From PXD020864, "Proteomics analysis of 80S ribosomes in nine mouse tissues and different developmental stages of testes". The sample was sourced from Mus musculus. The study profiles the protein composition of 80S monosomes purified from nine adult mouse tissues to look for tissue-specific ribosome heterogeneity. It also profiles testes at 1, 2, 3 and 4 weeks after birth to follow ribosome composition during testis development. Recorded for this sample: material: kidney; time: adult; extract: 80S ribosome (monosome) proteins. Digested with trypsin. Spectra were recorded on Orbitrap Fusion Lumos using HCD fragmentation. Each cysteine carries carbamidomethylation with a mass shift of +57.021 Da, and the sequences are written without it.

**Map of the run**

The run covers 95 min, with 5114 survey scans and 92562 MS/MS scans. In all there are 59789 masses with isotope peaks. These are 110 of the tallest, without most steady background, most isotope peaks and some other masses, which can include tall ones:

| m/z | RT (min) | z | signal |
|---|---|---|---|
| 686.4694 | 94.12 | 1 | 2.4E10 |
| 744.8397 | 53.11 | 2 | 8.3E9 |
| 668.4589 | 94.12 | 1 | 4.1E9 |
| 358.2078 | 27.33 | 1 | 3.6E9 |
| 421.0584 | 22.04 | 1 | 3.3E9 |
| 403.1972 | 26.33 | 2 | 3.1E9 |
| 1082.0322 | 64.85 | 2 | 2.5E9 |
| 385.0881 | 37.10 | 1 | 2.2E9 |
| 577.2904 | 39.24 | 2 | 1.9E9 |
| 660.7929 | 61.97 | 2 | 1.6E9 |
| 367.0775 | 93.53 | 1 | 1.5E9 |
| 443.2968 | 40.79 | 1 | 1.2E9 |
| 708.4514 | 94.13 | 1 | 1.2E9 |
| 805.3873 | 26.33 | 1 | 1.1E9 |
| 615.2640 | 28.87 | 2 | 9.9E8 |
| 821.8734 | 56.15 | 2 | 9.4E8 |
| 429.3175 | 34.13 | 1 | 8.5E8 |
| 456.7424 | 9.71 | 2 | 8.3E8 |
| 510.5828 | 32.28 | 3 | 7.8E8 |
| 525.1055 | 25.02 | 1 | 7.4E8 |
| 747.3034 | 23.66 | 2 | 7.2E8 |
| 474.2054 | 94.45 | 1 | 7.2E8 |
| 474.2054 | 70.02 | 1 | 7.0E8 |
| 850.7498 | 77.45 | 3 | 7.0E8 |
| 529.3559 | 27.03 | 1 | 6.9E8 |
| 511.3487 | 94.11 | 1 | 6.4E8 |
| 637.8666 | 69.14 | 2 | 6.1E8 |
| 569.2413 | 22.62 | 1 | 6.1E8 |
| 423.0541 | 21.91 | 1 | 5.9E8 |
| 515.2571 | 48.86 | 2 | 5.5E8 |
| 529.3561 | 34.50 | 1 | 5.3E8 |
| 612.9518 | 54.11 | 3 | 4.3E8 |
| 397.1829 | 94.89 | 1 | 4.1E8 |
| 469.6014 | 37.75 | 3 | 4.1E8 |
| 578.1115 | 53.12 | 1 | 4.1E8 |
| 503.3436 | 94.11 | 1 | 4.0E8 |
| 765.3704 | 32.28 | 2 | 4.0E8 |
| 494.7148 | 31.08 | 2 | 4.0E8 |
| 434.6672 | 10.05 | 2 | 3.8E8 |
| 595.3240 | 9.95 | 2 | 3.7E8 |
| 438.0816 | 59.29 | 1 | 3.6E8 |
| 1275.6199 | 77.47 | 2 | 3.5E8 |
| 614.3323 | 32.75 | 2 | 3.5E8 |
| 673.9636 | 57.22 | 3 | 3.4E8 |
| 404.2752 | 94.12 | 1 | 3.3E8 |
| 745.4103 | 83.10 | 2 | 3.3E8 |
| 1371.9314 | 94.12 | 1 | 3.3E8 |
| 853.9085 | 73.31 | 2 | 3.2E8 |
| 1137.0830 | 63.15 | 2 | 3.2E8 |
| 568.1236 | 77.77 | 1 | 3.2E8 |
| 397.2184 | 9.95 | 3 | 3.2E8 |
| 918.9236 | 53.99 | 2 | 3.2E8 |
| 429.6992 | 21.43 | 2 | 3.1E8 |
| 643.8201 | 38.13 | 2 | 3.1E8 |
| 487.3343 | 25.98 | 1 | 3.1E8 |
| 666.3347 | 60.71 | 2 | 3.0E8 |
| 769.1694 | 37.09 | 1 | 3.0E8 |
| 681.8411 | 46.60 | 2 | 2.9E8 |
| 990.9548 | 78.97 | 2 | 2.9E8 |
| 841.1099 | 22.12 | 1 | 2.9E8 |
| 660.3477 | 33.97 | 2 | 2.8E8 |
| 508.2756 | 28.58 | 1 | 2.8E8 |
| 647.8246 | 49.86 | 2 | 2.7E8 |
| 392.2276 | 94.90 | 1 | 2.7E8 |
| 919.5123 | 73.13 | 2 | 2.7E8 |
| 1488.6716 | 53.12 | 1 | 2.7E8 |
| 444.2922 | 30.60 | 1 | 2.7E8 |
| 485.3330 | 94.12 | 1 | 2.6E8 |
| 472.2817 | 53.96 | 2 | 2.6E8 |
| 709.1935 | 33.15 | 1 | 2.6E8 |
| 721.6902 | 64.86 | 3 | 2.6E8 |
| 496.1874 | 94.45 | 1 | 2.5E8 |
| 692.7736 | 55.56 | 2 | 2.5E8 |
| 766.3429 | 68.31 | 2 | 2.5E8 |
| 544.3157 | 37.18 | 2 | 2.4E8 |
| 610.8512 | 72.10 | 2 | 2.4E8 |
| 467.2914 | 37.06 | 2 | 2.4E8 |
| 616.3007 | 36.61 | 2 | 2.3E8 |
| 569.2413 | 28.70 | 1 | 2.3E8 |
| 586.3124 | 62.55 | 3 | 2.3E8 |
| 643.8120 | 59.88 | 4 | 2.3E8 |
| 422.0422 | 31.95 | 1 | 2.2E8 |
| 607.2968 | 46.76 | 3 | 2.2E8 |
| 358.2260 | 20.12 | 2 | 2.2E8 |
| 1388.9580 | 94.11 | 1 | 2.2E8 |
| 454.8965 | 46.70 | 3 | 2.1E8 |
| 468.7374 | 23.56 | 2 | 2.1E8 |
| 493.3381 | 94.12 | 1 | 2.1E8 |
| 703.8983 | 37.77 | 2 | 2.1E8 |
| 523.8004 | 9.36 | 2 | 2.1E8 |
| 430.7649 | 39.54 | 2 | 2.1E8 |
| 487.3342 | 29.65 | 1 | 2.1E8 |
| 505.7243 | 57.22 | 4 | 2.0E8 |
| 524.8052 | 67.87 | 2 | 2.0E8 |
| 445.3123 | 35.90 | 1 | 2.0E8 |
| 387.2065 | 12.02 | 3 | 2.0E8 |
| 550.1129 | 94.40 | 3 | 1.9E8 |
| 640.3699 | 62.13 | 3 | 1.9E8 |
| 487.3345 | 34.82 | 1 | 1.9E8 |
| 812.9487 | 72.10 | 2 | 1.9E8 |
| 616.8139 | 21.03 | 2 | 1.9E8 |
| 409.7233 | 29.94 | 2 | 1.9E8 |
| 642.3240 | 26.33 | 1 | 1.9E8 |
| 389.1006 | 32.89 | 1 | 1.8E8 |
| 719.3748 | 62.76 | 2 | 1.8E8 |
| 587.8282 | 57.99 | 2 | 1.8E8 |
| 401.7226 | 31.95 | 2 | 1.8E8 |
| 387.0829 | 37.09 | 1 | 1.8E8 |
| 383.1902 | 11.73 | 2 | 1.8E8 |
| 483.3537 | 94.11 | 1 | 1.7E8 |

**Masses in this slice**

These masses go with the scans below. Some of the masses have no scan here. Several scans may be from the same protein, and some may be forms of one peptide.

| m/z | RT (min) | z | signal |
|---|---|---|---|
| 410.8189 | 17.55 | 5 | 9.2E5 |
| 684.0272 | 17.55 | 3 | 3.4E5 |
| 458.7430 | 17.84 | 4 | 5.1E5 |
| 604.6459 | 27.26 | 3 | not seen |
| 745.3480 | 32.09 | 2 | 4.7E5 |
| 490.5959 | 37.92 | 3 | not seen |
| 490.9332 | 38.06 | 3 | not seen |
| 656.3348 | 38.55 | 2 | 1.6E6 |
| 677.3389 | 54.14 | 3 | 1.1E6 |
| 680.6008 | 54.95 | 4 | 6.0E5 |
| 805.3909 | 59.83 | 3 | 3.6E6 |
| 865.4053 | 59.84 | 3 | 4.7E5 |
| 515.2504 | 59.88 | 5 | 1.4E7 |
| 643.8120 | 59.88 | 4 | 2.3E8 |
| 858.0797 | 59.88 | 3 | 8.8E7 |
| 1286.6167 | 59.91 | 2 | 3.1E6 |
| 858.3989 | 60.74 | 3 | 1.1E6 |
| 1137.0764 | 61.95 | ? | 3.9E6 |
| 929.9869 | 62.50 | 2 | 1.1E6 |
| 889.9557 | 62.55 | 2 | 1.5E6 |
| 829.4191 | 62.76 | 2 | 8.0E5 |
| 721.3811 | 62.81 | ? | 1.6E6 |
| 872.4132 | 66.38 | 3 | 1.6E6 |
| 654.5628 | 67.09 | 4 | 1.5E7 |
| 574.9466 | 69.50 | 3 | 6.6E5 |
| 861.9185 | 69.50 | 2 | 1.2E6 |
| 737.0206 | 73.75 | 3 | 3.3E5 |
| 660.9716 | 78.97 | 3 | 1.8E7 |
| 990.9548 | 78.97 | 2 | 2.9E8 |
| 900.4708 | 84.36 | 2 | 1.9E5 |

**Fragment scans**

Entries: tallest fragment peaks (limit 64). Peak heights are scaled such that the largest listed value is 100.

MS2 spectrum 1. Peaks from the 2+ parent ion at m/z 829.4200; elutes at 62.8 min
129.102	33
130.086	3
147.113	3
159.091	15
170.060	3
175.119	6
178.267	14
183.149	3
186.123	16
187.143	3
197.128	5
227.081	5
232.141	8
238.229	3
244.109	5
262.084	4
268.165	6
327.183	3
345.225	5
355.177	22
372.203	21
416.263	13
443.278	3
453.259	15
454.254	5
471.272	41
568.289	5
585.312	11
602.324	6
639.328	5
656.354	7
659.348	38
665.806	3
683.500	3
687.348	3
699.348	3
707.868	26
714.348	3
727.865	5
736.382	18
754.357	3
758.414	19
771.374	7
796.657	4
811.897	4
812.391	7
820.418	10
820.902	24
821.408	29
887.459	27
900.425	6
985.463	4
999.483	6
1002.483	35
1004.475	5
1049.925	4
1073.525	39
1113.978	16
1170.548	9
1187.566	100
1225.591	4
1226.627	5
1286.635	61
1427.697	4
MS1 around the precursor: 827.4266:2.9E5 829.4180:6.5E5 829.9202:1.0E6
Assignments:
175.119  y1 +R
232.141  y2 +G
345.225  y3 +L
416.263  y4 +A
602.324  y6 +GE
659.348  y7 +G
758.414  y8 +V
887.459  y9 +E
1002.483  y10 +D
1073.525  y11 +A
1187.566  y12 +N
1286.635  y13 +V
707.868  y14²⁺ +K
736.382  y15²⁺ +G
244.109  b2 +WG
372.203  b3 +K
471.272  b4 +V
585.312  b5 +N
656.354  b6 +A
771.374  b7 +D
900.425  b8 +E
999.483  b9 +V
985.463  y10-NH3
1170.548  y12-NH3
699.348  y14-NH3²⁺
727.865  y15-NH3²⁺
355.177  b3-NH3
453.259  b4-H2O
568.289  b5-NH3
639.328  b6-NH3
754.357  b7-NH3
443.278  a4
820.418  precursor-H2O²⁺
820.902  precursor-NH3²⁺
186.123  int GK
159.091  immonium W
821.408  precursor-NH3²⁺ M+1
Likeliest peptide: WGKVNADEVGGEALGR (prob. 0.99)
From: Beta-globin (Hbb-bs, A8DUK4)

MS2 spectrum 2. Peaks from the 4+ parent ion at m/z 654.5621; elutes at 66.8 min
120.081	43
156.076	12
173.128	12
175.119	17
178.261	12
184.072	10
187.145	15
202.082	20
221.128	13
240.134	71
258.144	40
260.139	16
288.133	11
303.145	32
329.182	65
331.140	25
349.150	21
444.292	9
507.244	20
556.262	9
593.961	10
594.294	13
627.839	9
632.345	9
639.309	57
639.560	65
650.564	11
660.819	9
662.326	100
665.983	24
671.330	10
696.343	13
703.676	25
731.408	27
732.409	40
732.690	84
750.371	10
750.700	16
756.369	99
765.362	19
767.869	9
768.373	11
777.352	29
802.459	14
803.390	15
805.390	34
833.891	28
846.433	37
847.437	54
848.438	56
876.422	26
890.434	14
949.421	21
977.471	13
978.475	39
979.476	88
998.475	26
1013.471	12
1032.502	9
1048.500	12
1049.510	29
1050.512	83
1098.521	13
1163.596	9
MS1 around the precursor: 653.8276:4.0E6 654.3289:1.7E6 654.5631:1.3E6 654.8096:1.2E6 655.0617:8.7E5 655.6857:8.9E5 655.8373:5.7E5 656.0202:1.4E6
Assignments:
175.119  y1 +R
662.326  y5
777.352  y6 +D
876.422  y7 +V
1013.471  y8 +H
507.244  y8²⁺
627.839  y10²⁺ +KL
765.362  y12²⁺ +CD
833.891  y13²⁺ +H
556.262  y13³⁺
890.434  y14²⁺ +L
593.961  y14³⁺
998.475  y16²⁺ +SE
665.983  y16³⁺
703.676  y17³⁺ +L
1098.521  y18²⁺ +S
732.690  y18³⁺
756.369  y19³⁺ +A
805.390  y20³⁺ +F
202.082  b2 +(carb)-GT
349.150  b3 +F
184.072  b2-H2O
331.140  b3-H2O
120.081  immonium F
594.294  y14³⁺ M+1
Likeliest peptide: (carb)-GTFASLSELHCDKLHVDPENFR (prob. 0.70)
From: Beta-globin (Hbb-bs, A8DUK4) (or a close relative), if the peptide is right

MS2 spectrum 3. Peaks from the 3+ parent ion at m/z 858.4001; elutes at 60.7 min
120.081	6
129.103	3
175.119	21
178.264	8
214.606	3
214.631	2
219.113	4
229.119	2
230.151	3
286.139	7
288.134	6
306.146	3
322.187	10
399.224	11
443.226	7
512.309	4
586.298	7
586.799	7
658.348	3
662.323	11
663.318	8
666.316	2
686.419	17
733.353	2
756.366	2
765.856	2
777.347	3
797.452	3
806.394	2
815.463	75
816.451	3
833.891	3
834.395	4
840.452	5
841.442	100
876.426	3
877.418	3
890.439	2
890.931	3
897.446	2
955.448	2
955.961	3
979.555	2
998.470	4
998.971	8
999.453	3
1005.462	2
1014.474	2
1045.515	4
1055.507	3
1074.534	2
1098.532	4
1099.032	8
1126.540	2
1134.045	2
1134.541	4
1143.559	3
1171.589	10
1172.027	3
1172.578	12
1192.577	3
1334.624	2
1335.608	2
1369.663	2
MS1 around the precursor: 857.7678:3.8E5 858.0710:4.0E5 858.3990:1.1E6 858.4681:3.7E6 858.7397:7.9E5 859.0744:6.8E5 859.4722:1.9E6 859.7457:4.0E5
Assignments:
175.119  y1 +R
322.187  y2 +F
219.113  y3²⁺ +N(deam)
663.318  y5 +PE
877.418  y7 +VD
1014.474  y8 +H
765.856  y12²⁺
834.395  y13²⁺ +H
890.931  y14²⁺ +L
955.448  y15²⁺ +E
998.971  y16²⁺ +S
1055.507  y17²⁺ +L
1099.032  y18²⁺ +S
1134.541  y19²⁺ +A
306.146  b3 +GTF
955.961  b17²⁺
1126.540  b20²⁺ +PEN(deam)
288.134  b3-H2O
120.081  immonium F
Likeliest peptide: GTFASLSELHCDKLHVDPEN(deam)FR (prob. 0.85)
From: Beta-globin (Hbb-bs, A8DUK4) (or a close relative)

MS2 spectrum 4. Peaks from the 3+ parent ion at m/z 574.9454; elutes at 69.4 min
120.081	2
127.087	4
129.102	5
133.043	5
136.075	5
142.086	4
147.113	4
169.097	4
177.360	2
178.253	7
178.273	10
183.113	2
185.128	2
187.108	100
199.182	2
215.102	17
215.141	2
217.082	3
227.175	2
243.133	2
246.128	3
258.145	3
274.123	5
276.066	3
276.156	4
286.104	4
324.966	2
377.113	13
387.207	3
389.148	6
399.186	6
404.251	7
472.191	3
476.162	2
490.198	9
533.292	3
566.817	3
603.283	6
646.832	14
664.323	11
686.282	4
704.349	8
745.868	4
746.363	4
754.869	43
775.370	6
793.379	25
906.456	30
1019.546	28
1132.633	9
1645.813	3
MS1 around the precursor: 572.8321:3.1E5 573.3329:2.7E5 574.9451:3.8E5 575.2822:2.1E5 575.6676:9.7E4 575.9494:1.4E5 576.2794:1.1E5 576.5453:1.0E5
Assignments:
147.113  y1 +K
276.156  y2 +E
404.251  y3 +K
533.292  y4 +E
664.323  y5 +M
793.379  y6 +E
906.456  y7 +I
1019.546  y8 +L
1132.633  y9 +L
566.817  y9²⁺
646.832  y10²⁺ +C
704.349  y11²⁺ +D
754.869  y12²⁺ +T
215.102  b2 +DV
129.102  y1-H2O
258.145  y2-H2O
775.370  y6-H2O
745.868  y12-H2O²⁺
746.363  y12-NH3²⁺
686.282  b6-H2O
187.108  a2
199.182  int LL-CO
215.141  int IE-CO
217.082  int TD
227.175  int LL
243.133  int IE
246.128  int CL-CO
274.123  int CL
276.066  int DC
377.113  int TDC
387.207  int CLL
389.148  int DCL
490.198  int TDCL
133.043  immonium C(cam)
Likeliest peptide: DVTDCLLIEMEKEK (prob. 0.99)
From: Cytochrome P450 2E1 (Cyp2e1, Q05421)

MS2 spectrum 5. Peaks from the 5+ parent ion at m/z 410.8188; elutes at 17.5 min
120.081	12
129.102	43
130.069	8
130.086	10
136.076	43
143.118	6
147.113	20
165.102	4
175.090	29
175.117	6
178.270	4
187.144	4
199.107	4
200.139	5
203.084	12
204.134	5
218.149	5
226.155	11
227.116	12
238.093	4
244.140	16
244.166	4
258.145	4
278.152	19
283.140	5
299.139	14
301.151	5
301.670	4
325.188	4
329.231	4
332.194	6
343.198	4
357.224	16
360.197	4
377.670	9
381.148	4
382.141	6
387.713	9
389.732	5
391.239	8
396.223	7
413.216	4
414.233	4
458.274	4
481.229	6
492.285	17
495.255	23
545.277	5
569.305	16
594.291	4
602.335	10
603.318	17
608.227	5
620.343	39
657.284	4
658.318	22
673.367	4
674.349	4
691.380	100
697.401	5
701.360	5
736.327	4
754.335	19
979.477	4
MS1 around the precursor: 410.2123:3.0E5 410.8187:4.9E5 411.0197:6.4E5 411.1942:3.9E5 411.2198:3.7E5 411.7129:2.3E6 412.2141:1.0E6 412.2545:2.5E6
Assignments:
147.113  y1 +K
413.216  y3 +HE
657.284  y5 +ED
754.335  y6 +P
377.670  y6²⁺
979.477  y8 +PK
244.140  b2 +SR
357.224  b3 +I
569.305  b5 +PD
697.401  b6 +K
129.102  y1-H2O
130.086  y1-NH3
258.145  y2-H2O
130.069  y2-NH3²⁺
736.327  y6-H2O
545.277  y9-H2O²⁺
227.116  b2-NH3
389.732  b7-H2O²⁺
329.231  a3
343.198  int DKV
608.227  int PEDHE
120.081  immonium F
Likeliest peptide: SRIPDKVFQPKPEDHEK (prob. 0.99)
From: Large ribosomal subunit protein uL30m (Mrpl30, Q9D7N6)
Likely co-fragmented peptide: MAQTIMK (2+, m/z 411.71): b2 203.084, y2 278.152, y3 391.239, y4 492.285, y5 620.343, y6 691.380

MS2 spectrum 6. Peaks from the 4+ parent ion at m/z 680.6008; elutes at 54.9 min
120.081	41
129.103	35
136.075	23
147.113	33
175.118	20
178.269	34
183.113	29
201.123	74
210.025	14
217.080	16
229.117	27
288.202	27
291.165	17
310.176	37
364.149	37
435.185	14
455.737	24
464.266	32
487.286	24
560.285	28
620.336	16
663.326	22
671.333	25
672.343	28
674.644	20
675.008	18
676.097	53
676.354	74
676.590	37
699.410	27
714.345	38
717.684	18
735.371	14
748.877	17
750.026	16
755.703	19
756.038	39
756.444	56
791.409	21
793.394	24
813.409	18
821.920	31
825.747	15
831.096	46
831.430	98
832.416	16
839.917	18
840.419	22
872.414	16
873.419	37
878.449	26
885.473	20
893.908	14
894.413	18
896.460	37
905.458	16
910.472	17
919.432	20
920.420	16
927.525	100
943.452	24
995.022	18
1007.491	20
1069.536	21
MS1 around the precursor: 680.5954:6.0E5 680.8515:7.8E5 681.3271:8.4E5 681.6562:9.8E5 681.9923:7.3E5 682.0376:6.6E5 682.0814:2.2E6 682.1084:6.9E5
Assignments:
147.113  y1 +K
310.176  y2 +Y
714.345  y5 +FQE
813.409  y6 +V
910.472  y7 +P
455.737  y7²⁺
676.354  y11²⁺
821.920  y14²⁺ +FSG
943.452  y16²⁺ +NE
1007.491  y17²⁺ +K
717.684  y18³⁺ +H
755.703  y19³⁺ +N
793.394  y20³⁺ +L
831.096  y21³⁺ +L
229.117  b2 +EV
791.409  b14²⁺
905.458  b16²⁺ +DI
129.103  y1-H2O
839.917  b15-H2O²⁺
840.419  b15-NH3²⁺
896.460  b16-H2O²⁺
995.022  b18-NH3²⁺
201.123  a2
676.097  precursor-H2O⁴⁺
364.149  int EFS
120.081  immonium F
136.075  immonium Y
756.038  y19³⁺ M+1
831.430  y21³⁺ M+1
Likeliest peptide: EVLLNHKNEFSGRGDIPVFQEYK (prob. 0.99)
From: Cytochrome P450 2E1 (Cyp2e1, Q05421)

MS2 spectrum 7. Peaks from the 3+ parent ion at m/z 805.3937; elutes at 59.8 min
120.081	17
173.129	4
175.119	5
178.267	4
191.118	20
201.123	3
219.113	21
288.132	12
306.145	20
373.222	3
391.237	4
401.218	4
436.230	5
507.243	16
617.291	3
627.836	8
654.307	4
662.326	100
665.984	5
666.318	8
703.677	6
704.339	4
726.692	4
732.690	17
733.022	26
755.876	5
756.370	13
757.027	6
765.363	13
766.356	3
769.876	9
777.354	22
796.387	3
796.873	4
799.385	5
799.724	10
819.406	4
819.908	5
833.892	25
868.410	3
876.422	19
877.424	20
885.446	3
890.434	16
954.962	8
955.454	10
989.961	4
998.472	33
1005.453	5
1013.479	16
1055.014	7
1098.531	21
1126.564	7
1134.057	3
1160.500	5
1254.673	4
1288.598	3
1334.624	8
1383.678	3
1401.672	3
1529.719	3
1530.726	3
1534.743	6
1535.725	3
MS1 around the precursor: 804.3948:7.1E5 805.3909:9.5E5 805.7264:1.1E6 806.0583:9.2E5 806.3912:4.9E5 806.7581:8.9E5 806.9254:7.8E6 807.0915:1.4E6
Assignments:
175.119  y1 +R
436.230  y3 +NF
662.326  y5 +PE
777.354  y6 +D
876.422  y7 +V
1013.479  y8 +H
507.243  y8²⁺
1126.564  y9 +L
627.836  y10²⁺ +K
1529.719  y12 +CD
765.363  y12²⁺
833.892  y13²⁺ +H
890.434  y14²⁺ +L
954.962  y15²⁺ +E
998.472  y16²⁺ +S
1055.014  y17²⁺ +L
703.677  y17³⁺
1098.531  y18²⁺ +S
732.690  y18³⁺
1134.057  y19²⁺ +A
756.370  y19³⁺
219.113  b2 +FA
306.145  b3 +S
885.446  b8
1160.500  b10 +CD
1288.598  b11 +K
1401.672  b12 +L
769.876  b13²⁺ +H
819.406  b14²⁺ +V
989.961  b17²⁺ +DPE
288.132  b3-H2O
401.218  b4-H2O
617.291  b6-H2O
1383.678  b12-H2O
868.410  b15-NH3²⁺
191.118  a2
799.385  precursor-H2O³⁺
173.129  int SL-CO
201.123  int SL
120.081  immonium F
733.022  y18³⁺ M+1
799.724  precursor-H2O³⁺ M+1
819.908  b14²⁺ M+1
877.424  y7 M+1
1530.726  y12 M+1
Likeliest peptide: FASLSELHCDKLHVDPENFR (prob. 0.90)
From: Beta-globin (Hbb-bs, A8DUK4) (or a close relative)

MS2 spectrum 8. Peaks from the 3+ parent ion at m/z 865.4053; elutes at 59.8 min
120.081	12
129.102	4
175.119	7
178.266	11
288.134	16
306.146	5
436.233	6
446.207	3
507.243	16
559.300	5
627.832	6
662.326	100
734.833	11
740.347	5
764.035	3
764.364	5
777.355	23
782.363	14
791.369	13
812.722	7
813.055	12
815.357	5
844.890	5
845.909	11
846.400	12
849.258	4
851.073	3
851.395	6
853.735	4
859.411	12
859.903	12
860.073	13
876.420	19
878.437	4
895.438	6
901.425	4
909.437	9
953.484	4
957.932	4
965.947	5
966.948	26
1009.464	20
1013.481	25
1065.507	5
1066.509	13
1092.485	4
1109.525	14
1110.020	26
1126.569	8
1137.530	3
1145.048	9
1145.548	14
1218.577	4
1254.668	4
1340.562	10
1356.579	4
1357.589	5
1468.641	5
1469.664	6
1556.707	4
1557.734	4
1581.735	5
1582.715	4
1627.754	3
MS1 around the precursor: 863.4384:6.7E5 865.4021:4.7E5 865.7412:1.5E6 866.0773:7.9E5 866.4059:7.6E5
Against scan 3, the neutral mass is about 21.02 Da heavier. Shared peaks include scan 3's b3 and y1. Shifted by that mass, divided by the ion's charge: that scan's y13²⁺ to 844.890, y14²⁺ to 901.425, y15²⁺ to 965.947, y16²⁺ to 1009.464, y18²⁺ to 1109.525.
Assignments:
175.119  y1 +R
436.233  y3 +NF
662.326  y5 +PE
777.355  y6 +D
876.420  y7 +V
1013.481  y8 +H
507.243  y8²⁺
1126.569  y9 +L
1254.668  y10 +K
627.832  y10²⁺
844.890  y13²⁺ +HCD(na)
901.425  y14²⁺ +L
965.947  y15²⁺ +E
1009.464  y16²⁺ +S
1109.525  y18²⁺ +SL
1145.048  y19²⁺ +A
1218.577  y20²⁺ +F
812.722  y20³⁺
846.400  y21³⁺ +T
306.146  b3 +GTF
1340.562  b12
1468.641  b13 +K
734.833  b13²⁺
1581.735  b14 +L
791.369  b14²⁺
859.903  b15²⁺ +H
909.437  b16²⁺ +V
966.948  b17²⁺ +D
288.134  b3-H2O
446.207  b5-H2O
782.363  b14-H2O²⁺
851.395  b15-NH3²⁺
957.932  b17-H2O²⁺
859.411  precursor-H2O³⁺
120.081  immonium F
813.055  y20³⁺ M+1
1110.020  y18²⁺ M+1
1145.548  y19²⁺ M+1
Likeliest peptide: GTFASLSELHCDKLHVDPENFR with a sodium ion in place of a proton (+21.982 Da) (unlocalised) (prob. 0.90)
From: Beta-globin (Hbb-bs, A8DUK4) (or a close relative)

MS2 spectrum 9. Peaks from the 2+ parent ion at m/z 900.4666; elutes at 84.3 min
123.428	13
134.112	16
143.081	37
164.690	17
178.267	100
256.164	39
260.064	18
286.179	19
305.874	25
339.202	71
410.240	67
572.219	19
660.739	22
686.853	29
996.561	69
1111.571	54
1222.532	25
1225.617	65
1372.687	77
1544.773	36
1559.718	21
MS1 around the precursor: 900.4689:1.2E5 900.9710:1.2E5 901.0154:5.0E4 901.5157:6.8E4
Assignments:
996.561  y9
1111.571  y10 +D
1372.687  y12 +FN
686.853  y12²⁺
1544.773  y14 +TA
143.081  b1 +(carb)-V
256.164  b2 +I
1225.617  b11
339.202  b3-H2O
410.240  b4-H2O
Likeliest peptide: (carb)-VITAFNDGLNHLDSLK (prob. 0.35)
From: Beta-globin (Hbb-bs, A8DUK4), if the peptide is right

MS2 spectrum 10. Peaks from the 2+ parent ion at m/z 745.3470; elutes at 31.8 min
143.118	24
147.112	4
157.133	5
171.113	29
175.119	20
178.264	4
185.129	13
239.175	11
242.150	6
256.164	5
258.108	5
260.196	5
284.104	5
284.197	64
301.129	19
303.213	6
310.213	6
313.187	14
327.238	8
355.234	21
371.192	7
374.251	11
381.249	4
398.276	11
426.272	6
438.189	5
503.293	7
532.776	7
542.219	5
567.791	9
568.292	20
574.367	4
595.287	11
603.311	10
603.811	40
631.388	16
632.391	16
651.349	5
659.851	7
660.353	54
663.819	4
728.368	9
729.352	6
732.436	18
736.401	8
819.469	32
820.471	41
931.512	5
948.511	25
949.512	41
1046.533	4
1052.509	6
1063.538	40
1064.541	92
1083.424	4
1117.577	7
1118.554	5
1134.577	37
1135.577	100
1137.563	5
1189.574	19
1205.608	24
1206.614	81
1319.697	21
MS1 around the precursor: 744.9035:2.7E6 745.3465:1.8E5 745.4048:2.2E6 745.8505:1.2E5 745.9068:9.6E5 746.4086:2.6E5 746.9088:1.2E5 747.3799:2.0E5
Assignments:
147.112  y1 +K
260.196  y2 +L
1052.509  y9
1189.574  y10 +H
595.287  y10²⁺
663.819  y11²⁺ +H
301.129  b2 +YH
438.189  b3 +H
1083.424  b9
542.219  b9²⁺
Likeliest peptide: YHHQEGMEAFLK (prob. 0.90)
From: Carboxypeptidase M (Cpm, Q80V42)

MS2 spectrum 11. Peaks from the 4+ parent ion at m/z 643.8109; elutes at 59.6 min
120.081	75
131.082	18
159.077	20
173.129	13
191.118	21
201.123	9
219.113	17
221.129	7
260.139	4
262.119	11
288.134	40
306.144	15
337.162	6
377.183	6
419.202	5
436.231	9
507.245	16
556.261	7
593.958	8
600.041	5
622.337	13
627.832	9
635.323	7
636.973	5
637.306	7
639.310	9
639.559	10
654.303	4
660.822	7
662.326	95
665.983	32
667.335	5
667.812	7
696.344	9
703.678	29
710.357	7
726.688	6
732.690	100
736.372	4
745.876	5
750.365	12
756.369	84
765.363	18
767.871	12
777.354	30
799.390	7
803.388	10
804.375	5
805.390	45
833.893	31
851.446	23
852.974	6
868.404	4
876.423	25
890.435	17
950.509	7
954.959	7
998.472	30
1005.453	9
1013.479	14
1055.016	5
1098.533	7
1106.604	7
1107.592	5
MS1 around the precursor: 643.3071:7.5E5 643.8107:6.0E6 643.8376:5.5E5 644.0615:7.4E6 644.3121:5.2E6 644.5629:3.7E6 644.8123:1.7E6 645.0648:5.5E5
Compared with scan 3, this peptide measures about 0.96 Da lighter. Recurring here: that scan's b3. Shifted by that mass, divided by the ion's charge: scan 3's y12²⁺ to 765.363, y14²⁺ to 890.435, y15²⁺ to 954.959, y16²⁺ to 998.472, y17²⁺ to 1055.016.
Assignments:
436.231  y3 +NFR
662.326  y5 +PE
777.354  y6 +D
876.423  y7 +V
1013.479  y8 +H
507.245  y8²⁺
627.832  y10²⁺ +KL
765.363  y12²⁺ +CD
833.893  y13²⁺ +H
556.261  y13³⁺
890.435  y14²⁺ +L
593.958  y14³⁺
954.959  y15²⁺ +E
636.973  y15³⁺
998.472  y16²⁺ +S
665.983  y16³⁺
1055.016  y17²⁺ +L
703.678  y17³⁺
1098.533  y18²⁺ +S
732.690  y18³⁺
756.369  y19³⁺ +A
805.390  y20³⁺ +F
159.077  b2 +GT
306.144  b3 +F
377.183  b4 +A
419.202  y3-NH3
288.134  b3-H2O
131.082  a2
639.310  precursor-H2O⁴⁺
639.559  precursor-NH3⁴⁺
173.129  int SL-CO
191.118  int FA-CO
201.123  int SL
219.113  int FA
262.119  int NF
120.081  immonium F
637.306  y15³⁺ M+1
Likeliest peptide: GTFASLSELHCDKLHVDPENFR (prob. 0.99)
From: Beta-globin (Hbb-bs, A8DUK4) (or a close relative)

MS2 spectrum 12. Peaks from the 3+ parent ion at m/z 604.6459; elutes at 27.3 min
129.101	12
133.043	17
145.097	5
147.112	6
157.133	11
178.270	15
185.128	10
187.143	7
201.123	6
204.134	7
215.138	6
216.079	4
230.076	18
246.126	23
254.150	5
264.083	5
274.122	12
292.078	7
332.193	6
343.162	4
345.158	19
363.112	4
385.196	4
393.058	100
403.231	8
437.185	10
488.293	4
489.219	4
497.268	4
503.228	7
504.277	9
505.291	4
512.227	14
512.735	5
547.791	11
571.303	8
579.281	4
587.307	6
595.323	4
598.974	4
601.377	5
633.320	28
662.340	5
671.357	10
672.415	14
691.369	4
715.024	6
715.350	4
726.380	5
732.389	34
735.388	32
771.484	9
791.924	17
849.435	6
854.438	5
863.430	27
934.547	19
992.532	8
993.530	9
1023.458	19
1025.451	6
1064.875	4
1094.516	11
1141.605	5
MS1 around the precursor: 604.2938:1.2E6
Assignments:
147.112  y1 +K
1141.605  y9
571.303  y9²⁺
671.357  y11²⁺ +TV
735.388  y13²⁺ +GA
791.924  y14²⁺ +I
849.435  y15²⁺ +D
230.076  b2 +ND
343.162  b3 +I
129.101  y1-H2O
726.380  y13-H2O²⁺
598.974  precursor-NH3³⁺
Likeliest peptide: NDIGATVHELSRDKEK (prob. 0.90)
From: Phenylalanine-4-hydroxylase (Pah, P16331)
Likely co-fragmented peptide: LACMVETAQGK (2+, m/z 604.29): b2 185.128, y2 204.134, y3 332.193, b3 345.158, y4 403.231, y5 504.277, y6 633.320, y7 732.389, y8 863.430, y9 1023.458

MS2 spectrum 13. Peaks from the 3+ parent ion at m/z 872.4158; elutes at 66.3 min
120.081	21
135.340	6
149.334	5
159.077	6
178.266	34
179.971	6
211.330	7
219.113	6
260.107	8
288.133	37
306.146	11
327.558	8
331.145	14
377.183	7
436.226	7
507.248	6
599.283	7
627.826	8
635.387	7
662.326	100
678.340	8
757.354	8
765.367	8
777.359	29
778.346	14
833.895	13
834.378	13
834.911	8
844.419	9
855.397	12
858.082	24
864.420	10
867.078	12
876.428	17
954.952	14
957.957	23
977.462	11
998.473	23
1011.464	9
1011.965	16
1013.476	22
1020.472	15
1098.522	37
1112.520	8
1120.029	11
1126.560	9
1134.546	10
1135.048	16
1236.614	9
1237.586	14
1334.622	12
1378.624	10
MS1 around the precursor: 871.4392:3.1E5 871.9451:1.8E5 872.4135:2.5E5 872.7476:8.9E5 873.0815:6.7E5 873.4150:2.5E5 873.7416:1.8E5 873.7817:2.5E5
Assignments: none made
Likeliest peptide: no peptide assigned

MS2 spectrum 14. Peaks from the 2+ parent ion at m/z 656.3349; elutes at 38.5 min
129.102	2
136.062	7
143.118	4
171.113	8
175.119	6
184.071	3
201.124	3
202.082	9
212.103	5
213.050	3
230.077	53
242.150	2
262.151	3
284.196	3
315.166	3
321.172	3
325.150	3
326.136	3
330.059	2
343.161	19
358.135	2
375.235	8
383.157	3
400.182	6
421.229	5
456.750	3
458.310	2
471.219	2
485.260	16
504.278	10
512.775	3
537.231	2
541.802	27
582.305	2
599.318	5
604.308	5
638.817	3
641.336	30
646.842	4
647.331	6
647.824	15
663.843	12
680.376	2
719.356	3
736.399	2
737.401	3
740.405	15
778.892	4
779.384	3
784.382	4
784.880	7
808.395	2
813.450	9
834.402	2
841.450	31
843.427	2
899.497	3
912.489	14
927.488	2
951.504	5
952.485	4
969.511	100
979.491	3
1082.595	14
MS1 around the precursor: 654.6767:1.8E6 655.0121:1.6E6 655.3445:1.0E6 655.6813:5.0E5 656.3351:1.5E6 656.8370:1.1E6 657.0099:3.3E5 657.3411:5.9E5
Compared with scan 12, the neutral mass is about 500.26 Da lighter. Recurring here: that scan's b2 and b3. Shifted by that mass, divided by the ion's charge: scan 12's y9 to 641.336 (y5 here), y11²⁺ to 421.229 (y7²⁺ here), y13²⁺ to 485.260 (y9²⁺ here), y14²⁺ to 541.802 (y10²⁺ here), y15²⁺ to 599.318 (y11²⁺ here).
Assignments:
175.119  y1 +R
262.151  y2 +S
375.235  y3 +L
504.278  y4 +E
641.336  y5 +H
740.405  y6 +V
841.450  y7 +T
421.229  y7²⁺
912.489  y8 +A
456.750  y8²⁺
969.511  y9 +G
485.260  y9²⁺
1082.595  y10 +I
541.802  y10²⁺
599.318  y11²⁺ +D
230.077  b2 +ND
343.161  b3 +I
400.182  b4 +G
471.219  b5 +A
808.395  b8 +TVH
951.504  y9-H2O
952.485  y9-NH3
213.050  b2-NH3
325.150  b3-H2O
326.136  b3-NH3
383.157  b4-NH3
202.082  a2
315.166  a3
647.331  precursor-H2O²⁺
647.824  precursor-NH3²⁺
143.118  int IG-CO
171.113  int IG
201.124  int TV
242.150  int IGA
Likeliest peptide: NDIGATVHELSR (prob. 0.99)
From: Phenylalanine-4-hydroxylase (Pah, P16331)

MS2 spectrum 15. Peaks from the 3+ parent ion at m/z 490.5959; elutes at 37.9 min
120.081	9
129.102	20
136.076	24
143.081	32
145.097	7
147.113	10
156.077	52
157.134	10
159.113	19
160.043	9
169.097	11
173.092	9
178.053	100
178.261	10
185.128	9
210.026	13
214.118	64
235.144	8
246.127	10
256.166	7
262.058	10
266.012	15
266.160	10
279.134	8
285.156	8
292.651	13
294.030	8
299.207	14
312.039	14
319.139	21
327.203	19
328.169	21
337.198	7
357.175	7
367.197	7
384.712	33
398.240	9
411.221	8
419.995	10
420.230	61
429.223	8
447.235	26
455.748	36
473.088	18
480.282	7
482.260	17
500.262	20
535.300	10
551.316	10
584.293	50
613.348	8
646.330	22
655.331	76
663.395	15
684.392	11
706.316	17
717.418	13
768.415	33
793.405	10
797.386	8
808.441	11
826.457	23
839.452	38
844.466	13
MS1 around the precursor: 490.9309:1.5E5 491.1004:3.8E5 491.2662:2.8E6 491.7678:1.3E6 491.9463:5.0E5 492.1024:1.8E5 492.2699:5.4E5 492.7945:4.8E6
Assignments:
156.077  y1 +H
319.139  y2 +Y
447.235  y3 +K
584.293  y4 +H
292.651  y4²⁺
655.331  y5 +A
328.169  y5²⁺
768.415  y6 +L
384.712  y6²⁺
839.452  y7 +A
420.230  y7²⁺
429.223  y3-H2O
256.166  int ALA
337.198  int AHK
500.262  int AHKY
136.076  immonium Y
Likeliest peptide: VMAGVATALAHKYH isolated at M+1 (prob. 0.99)
From: a variant or close relative of Beta-globin (Hbb-bs, A8DUK4)

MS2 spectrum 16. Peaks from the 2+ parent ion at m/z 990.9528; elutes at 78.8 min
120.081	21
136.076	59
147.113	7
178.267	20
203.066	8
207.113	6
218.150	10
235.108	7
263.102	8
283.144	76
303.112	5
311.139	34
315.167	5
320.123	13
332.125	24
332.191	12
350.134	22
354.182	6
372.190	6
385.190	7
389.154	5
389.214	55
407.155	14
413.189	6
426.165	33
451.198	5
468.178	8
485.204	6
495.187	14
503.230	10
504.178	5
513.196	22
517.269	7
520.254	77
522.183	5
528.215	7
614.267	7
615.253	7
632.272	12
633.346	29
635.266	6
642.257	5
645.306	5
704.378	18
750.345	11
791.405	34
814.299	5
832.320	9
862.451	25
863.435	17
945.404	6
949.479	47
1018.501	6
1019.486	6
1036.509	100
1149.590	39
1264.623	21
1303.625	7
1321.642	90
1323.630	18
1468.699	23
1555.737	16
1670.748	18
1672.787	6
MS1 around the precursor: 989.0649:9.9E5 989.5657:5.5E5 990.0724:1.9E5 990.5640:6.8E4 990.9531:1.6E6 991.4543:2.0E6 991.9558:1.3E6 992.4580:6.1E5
Assignments:
147.113  y1 +K
218.150  y2 +A
332.191  y3 +N
389.214  y4 +G
520.254  y5 +M
633.346  y6 +I
704.378  y7 +A
791.405  y8 +S
862.451  y9 +A
949.479  y10 +S
1036.509  y11 +S
1149.590  y12 +L
1264.623  y13 +D
1321.642  y14 +G
1468.699  y15 +F
1555.737  y16 +S
1670.748  y17 +D
311.139  b2 +YF
426.165  b3 +D
513.196  b4 +S
832.320  b7 +FGD
945.404  b8 +L
315.167  y3-NH3
372.190  y4-NH3
503.230  y5-NH3
1018.501  y11-H2O
1019.486  y11-NH3
1303.625  y14-H2O
495.187  b4-H2O
642.257  b5-H2O
814.299  b7-H2O
283.144  a2
485.204  a4
203.066  int DS
207.113  int SF-CO
235.108  int SF
263.102  int FD
303.112  int MGN
320.123  int FGD
332.125  int FDS-H2O
350.134  int FDS
407.155  int DSFG
120.081  immonium F
136.076  immonium Y
Likeliest peptide: YFDSFGDLSSASAIMGNAK (prob. 0.99)
From: Beta-globin (Hbb-bs, A8DUK4)

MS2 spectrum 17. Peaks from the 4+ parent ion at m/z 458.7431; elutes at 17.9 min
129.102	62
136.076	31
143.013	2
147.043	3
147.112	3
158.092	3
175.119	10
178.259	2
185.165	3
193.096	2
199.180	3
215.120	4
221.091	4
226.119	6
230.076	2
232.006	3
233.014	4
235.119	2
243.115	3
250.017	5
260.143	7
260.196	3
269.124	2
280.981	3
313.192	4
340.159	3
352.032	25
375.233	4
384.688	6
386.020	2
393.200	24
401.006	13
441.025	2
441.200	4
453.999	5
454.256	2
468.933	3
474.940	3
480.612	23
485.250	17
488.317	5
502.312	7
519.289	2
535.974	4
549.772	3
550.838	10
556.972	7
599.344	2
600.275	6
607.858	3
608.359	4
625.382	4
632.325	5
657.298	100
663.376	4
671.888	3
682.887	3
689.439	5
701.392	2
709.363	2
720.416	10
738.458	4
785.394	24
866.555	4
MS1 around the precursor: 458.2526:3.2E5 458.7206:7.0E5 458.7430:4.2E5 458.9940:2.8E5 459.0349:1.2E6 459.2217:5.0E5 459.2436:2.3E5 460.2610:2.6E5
Assignments:
175.119  y1 +R
375.233  y3 +VT
488.317  y4 +I
625.382  y5 +H
313.192  y5²⁺
738.458  y6 +L
866.555  y7 +K
502.312  y8²⁺ +H
550.838  y9²⁺ +P
607.858  y10²⁺ +N
671.888  y11²⁺ +Q
720.416  y12²⁺ +P
480.612  y12³⁺
556.972  y15³⁺ +GGD
221.091  b2 +YG
158.092  y1-NH3
608.359  y5-NH3
599.344  y10-NH3²⁺
663.376  y11-NH3²⁺
193.096  a2
230.076  int GGD
340.159  int PQN
136.076  immonium Y
Likeliest peptide: YGGDPQNPHKLHIVTR (prob. 0.99)
From: Large ribosomal subunit protein uL30m (Mrpl30, Q9D7N6)
Likely co-fragmented peptide: MKGDYFR (2+, m/z 458.72): b2 260.143, y3 485.250, y4 600.275, y5 657.298, y6 785.394

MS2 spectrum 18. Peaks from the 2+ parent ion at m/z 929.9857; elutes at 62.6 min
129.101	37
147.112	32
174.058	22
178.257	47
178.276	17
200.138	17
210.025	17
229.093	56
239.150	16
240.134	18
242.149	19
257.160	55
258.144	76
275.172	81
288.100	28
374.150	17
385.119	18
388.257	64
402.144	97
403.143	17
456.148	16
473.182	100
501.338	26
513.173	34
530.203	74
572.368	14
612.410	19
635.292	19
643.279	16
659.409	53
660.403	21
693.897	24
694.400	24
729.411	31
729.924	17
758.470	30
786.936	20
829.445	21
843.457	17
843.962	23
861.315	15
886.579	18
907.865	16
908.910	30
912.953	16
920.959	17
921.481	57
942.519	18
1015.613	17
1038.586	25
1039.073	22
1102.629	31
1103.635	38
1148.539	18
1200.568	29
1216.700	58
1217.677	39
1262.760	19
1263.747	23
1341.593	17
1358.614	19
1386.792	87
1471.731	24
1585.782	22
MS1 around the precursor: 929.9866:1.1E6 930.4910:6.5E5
Assignments:
147.112  y1 +K
275.172  y2 +Q
388.257  y3 +I
501.338  y4 +L
572.368  y5 +A
659.409  y6 +S
758.470  y7 +V
886.579  y8 +K
1015.613  y9 +E
1102.629  y10 +S
1216.700  y11 +N
1386.792  y13 +GL
693.897  y13²⁺
729.411  y14²⁺ +A
843.457  y16²⁺ +NN
174.058  b1 +(ac)-M
288.100  b2 +N
402.144  b3 +N
473.182  b4 +A
530.203  b5 +G
643.279  b6 +L
1200.568  b11
1358.614  b13 +SA
1471.731  b14 +L
129.101  y1-H2O
257.160  y2-H2O
258.144  y2-NH3
385.119  b3-NH3
456.148  b4-NH3
513.173  b5-NH3
635.292  b12-H2O²⁺
1341.593  b13-NH3
374.150  a3
921.481  precursor-NH3²⁺
229.093  int NN
242.149  int IQ
694.400  y13²⁺ M+1
843.962  y16²⁺ M+1
1103.635  y10 M+1
Likeliest peptide: (ac)-MNNAGLNSEKVSALIQK (prob. 0.99)
From: Bleomycin hydrolase (Blmh, Q8R016)

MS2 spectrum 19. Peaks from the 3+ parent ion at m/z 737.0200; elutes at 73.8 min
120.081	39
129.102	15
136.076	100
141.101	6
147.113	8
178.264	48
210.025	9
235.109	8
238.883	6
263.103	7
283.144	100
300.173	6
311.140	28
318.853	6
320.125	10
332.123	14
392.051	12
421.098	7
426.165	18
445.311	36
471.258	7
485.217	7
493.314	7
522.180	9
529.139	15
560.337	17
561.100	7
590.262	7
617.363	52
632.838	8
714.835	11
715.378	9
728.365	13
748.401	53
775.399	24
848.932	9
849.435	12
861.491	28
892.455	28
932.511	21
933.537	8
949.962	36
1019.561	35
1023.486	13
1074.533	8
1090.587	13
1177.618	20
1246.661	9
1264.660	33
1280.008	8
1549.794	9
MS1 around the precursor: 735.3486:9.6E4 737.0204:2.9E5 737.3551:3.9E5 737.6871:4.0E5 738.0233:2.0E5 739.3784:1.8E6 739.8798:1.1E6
Compared with scan 16, this peptide measures about 228.15 Da heavier. Shared peaks include scan 16's b2, b3 and y1. Shifted by that mass: that scan's y3 to 560.337 (y5 here), y4 to 617.363 (y6 here), y5 to 748.401 (y7 here), y6 to 861.491 (y8 here), y7 to 932.511 (y9 here).
Assignments:
147.113  y1 +K
445.311  y4 +AKV
560.337  y5 +N(deam)
617.363  y6 +G
748.401  y7 +M
861.491  y8 +I
932.511  y9 +A
1019.561  y10 +S
1090.587  y11 +A
1177.618  y12 +S
1264.660  y13 +S
632.838  y13²⁺
1549.794  y16 +GDL
775.399  y16²⁺
848.932  y17²⁺ +F
892.455  y18²⁺ +S
949.962  y19²⁺ +D
1023.486  y20²⁺ +F
311.140  b2 +YF
426.165  b3 +D
129.102  y1-H2O
1246.661  y13-H2O
283.144  a2
235.109  int SF
263.103  int FD
320.125  int FGD
120.081  immonium F
136.076  immonium Y
849.435  y17²⁺ M+1
Likeliest peptide: YFDSFGDLSSASAIMGN(deam)AKVK (prob. 0.98)
From: Beta-globin (Hbb-bs, A8DUK4)

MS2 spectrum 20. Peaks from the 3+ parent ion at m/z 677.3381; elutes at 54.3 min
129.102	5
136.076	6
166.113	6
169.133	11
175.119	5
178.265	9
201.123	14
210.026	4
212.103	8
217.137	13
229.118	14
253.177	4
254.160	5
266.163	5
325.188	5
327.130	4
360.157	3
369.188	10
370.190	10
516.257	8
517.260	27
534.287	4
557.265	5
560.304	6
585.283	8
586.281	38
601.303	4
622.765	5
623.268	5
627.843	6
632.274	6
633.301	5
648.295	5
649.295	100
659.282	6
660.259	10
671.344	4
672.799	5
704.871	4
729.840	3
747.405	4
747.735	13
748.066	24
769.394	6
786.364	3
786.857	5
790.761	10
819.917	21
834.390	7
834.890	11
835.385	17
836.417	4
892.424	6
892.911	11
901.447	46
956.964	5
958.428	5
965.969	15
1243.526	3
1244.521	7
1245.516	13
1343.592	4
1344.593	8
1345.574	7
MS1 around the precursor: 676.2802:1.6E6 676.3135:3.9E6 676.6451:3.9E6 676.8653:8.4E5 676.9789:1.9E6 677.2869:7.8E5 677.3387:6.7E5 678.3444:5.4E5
Assignments:
175.119  y1 +R
704.871  y11²⁺
769.394  y12²⁺ +E
819.917  y13²⁺ +T
901.447  y14²⁺ +Y
601.303  y14³⁺
965.969  y15²⁺ +E
229.118  b2 +VE
633.301  b10²⁺
956.964  y15-H2O²⁺
201.123  a2
136.076  immonium Y
Likeliest peptide: VEYTEEERKTWGTVFR (prob. 0.90)
From: Phenylalanine-4-hydroxylase (Pah, P16331)

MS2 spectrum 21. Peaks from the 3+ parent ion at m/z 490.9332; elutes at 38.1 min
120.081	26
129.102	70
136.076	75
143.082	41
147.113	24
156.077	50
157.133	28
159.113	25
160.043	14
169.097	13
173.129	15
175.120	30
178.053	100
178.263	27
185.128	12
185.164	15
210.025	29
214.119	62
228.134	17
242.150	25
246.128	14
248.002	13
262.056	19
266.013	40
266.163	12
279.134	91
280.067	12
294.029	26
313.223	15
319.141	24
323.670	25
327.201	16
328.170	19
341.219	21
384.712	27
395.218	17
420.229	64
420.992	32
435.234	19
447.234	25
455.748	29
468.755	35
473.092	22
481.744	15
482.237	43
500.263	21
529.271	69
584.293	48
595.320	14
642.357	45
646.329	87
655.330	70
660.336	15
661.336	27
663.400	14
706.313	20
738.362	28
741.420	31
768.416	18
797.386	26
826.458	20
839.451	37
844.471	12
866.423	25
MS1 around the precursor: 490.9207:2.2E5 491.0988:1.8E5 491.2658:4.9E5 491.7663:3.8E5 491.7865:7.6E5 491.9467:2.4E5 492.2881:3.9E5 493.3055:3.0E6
Assignments:
156.077  y1 +H
319.141  y2 +Y
447.234  y3 +K
584.293  y4 +H
655.330  y5 +A
328.170  y5²⁺
768.416  y6 +L
384.712  y6²⁺
839.451  y7 +A
420.229  y7²⁺
228.134  int AGV
500.263  int AHKY
136.076  immonium Y
Likeliest peptide: VMAGVATALAHKYH isolated at M+2 (prob. 0.99)
From: a variant or close relative of Beta-globin (Hbb-bs, A8DUK4)

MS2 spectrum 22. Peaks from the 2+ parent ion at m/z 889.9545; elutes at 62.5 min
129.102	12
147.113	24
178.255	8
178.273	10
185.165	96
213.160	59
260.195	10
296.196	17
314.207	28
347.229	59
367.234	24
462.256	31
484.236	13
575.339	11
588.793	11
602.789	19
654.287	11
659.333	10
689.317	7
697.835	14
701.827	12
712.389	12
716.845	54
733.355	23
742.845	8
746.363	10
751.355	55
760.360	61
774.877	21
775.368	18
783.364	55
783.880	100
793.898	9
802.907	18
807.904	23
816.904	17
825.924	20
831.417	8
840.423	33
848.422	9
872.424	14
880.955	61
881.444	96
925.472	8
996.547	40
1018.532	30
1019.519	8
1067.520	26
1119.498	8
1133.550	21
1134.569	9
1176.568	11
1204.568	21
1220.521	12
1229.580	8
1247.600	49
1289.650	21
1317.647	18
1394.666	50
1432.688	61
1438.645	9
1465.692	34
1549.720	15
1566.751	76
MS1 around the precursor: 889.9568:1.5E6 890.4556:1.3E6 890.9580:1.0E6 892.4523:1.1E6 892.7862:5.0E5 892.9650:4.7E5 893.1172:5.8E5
Assignments:
147.113  y1 +K
260.195  y2 +L
347.229  y3 +S
462.256  y4 +D
575.339  y5 +L
996.547  y9
1133.550  y10 +D(na)
1247.600  y11 +N
1394.666  y12 +F
697.835  y12²⁺
1465.692  y13 +A
733.355  y13²⁺
1566.751  y14 +T
783.880  y14²⁺
840.423  y15²⁺ +I
213.160  b2 +VI
314.207  b3 +T
783.364  b7
1067.520  b10 +GLN
1204.568  b11 +H
602.789  b11²⁺
1317.647  b12 +L
659.333  b12²⁺
1432.688  b13 +D
716.845  b13²⁺
760.360  b14²⁺ +S
816.904  b15²⁺ +L
129.102  y1-H2O
1229.580  y11-H2O
689.317  y12-NH3²⁺
1549.720  y14-NH3
774.877  y14-H2O²⁺
775.368  y14-NH3²⁺
831.417  y15-H2O²⁺
296.196  b3-H2O
367.234  b4-H2O
751.355  b14-H2O²⁺
807.904  b15-H2O²⁺
185.165  a2
880.955  precursor-H2O²⁺
881.444  precursor-NH3²⁺
Likeliest peptide: VITAFNDGLNHLDSLK plus a sodium ion in place of a proton (+21.982 Da), site not determined (prob. 0.90)
From: Beta-globin (Hbb-bs, A8DUK4)

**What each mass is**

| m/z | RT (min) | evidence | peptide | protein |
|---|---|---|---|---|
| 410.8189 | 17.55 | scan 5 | SRIPDKVFQPKPEDHEK | Mrpl30 |
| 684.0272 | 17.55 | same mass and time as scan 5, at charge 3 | SRIPDKVFQPKPEDHEK | Mrpl30 |
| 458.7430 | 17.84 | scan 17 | YGGDPQNPHKLHIVTR | Mrpl30 |
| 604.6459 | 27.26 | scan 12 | NDIGATVHELSRDKEK | Pah |
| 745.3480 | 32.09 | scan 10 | YHHQEGMEAFLK | Cpm |
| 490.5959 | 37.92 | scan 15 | VMAGVATALAHKYH isolated at M+1 | a variant or close relative of Hbb-bs |
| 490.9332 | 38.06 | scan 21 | VMAGVATALAHKYH isolated at M+2 | a variant or close relative of Hbb-bs |
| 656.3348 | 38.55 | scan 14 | NDIGATVHELSR | Pah |
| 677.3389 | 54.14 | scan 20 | VEYTEEERKTWGTVFR | Pah |
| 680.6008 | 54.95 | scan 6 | EVLLNHKNEFSGRGDIPVFQEYK | Cyp2e1 |
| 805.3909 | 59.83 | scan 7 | FASLSELHCDKLHVDPENFR | Hbb-bs (or a close relative) |
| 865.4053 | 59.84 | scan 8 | GTFASLSELHCDKLHVDPENFR, carrying a sodium ion in place of a proton (+21.982 Da) at an undetermined site | Hbb-bs (or a close relative) |
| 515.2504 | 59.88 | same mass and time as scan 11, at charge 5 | GTFASLSELHCDKLHVDPENFR | Hbb-bs (or a close relative) |
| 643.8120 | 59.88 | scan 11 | GTFASLSELHCDKLHVDPENFR | Hbb-bs (or a close relative) |
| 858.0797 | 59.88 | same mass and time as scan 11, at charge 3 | GTFASLSELHCDKLHVDPENFR | Hbb-bs (or a close relative) |
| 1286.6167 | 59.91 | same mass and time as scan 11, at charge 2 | GTFASLSELHCDKLHVDPENFR | Hbb-bs (or a close relative) |
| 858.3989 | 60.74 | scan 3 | GTFASLSELHCDKLHVDPEN(deam)FR | Hbb-bs (or a close relative) |
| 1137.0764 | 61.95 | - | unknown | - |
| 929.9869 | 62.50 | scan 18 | (ac)-MNNAGLNSEKVSALIQK | Blmh |
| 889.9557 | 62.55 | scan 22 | VITAFNDGLNHLDSLK plus a sodium ion in place of a proton (+21.982 Da), site not determined | Hbb-bs |
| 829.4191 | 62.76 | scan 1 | WGKVNADEVGGEALGR | Hbb-bs |
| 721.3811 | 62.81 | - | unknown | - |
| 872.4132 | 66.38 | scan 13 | unknown | - |
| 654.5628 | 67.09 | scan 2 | (carb)-GTFASLSELHCDKLHVDPENFR (uncertain) | Hbb-bs (or a close relative), if the peptide is right |
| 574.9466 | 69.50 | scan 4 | DVTDCLLIEMEKEK | Cyp2e1 |
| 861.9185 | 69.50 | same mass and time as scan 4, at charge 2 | DVTDCLLIEMEKEK | Cyp2e1 |
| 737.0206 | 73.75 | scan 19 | YFDSFGDLSSASAIMGN(deam)AKVK | Hbb-bs |
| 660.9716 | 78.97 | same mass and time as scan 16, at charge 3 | YFDSFGDLSSASAIMGNAK | Hbb-bs |
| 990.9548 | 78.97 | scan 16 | YFDSFGDLSSASAIMGNAK | Hbb-bs |
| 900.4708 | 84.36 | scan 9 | (carb)-VITAFNDGLNHLDSLK (only a guess) | Hbb-bs, if the peptide is right |

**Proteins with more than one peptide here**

- Scans 1, 3, 7, 8, 11, 15, 16, 19, 21 and 22: 7 peptides of Beta-globin (Hbb-bs, A8DUK4) or of its close relatives. Scans 2 and 9 may belong here too.
- Scans 4 and 6: 2 peptides of Cytochrome P450 2E1 (Cyp2e1, Q05421). These scans cover residues 88-110 and 264-277 of its 493 residues.
- Scans 5 and 17: 2 peptides of Large ribosomal subunit protein uL30m (Mrpl30, Q9D7N6). These scans cover residues 39-71 of its 160 residues.
- Scans 12, 14 and 20: 3 peptides of Phenylalanine-4-hydroxylase (Pah, P16331). These scans cover residues 100-115 and 177-192 of its 453 residues.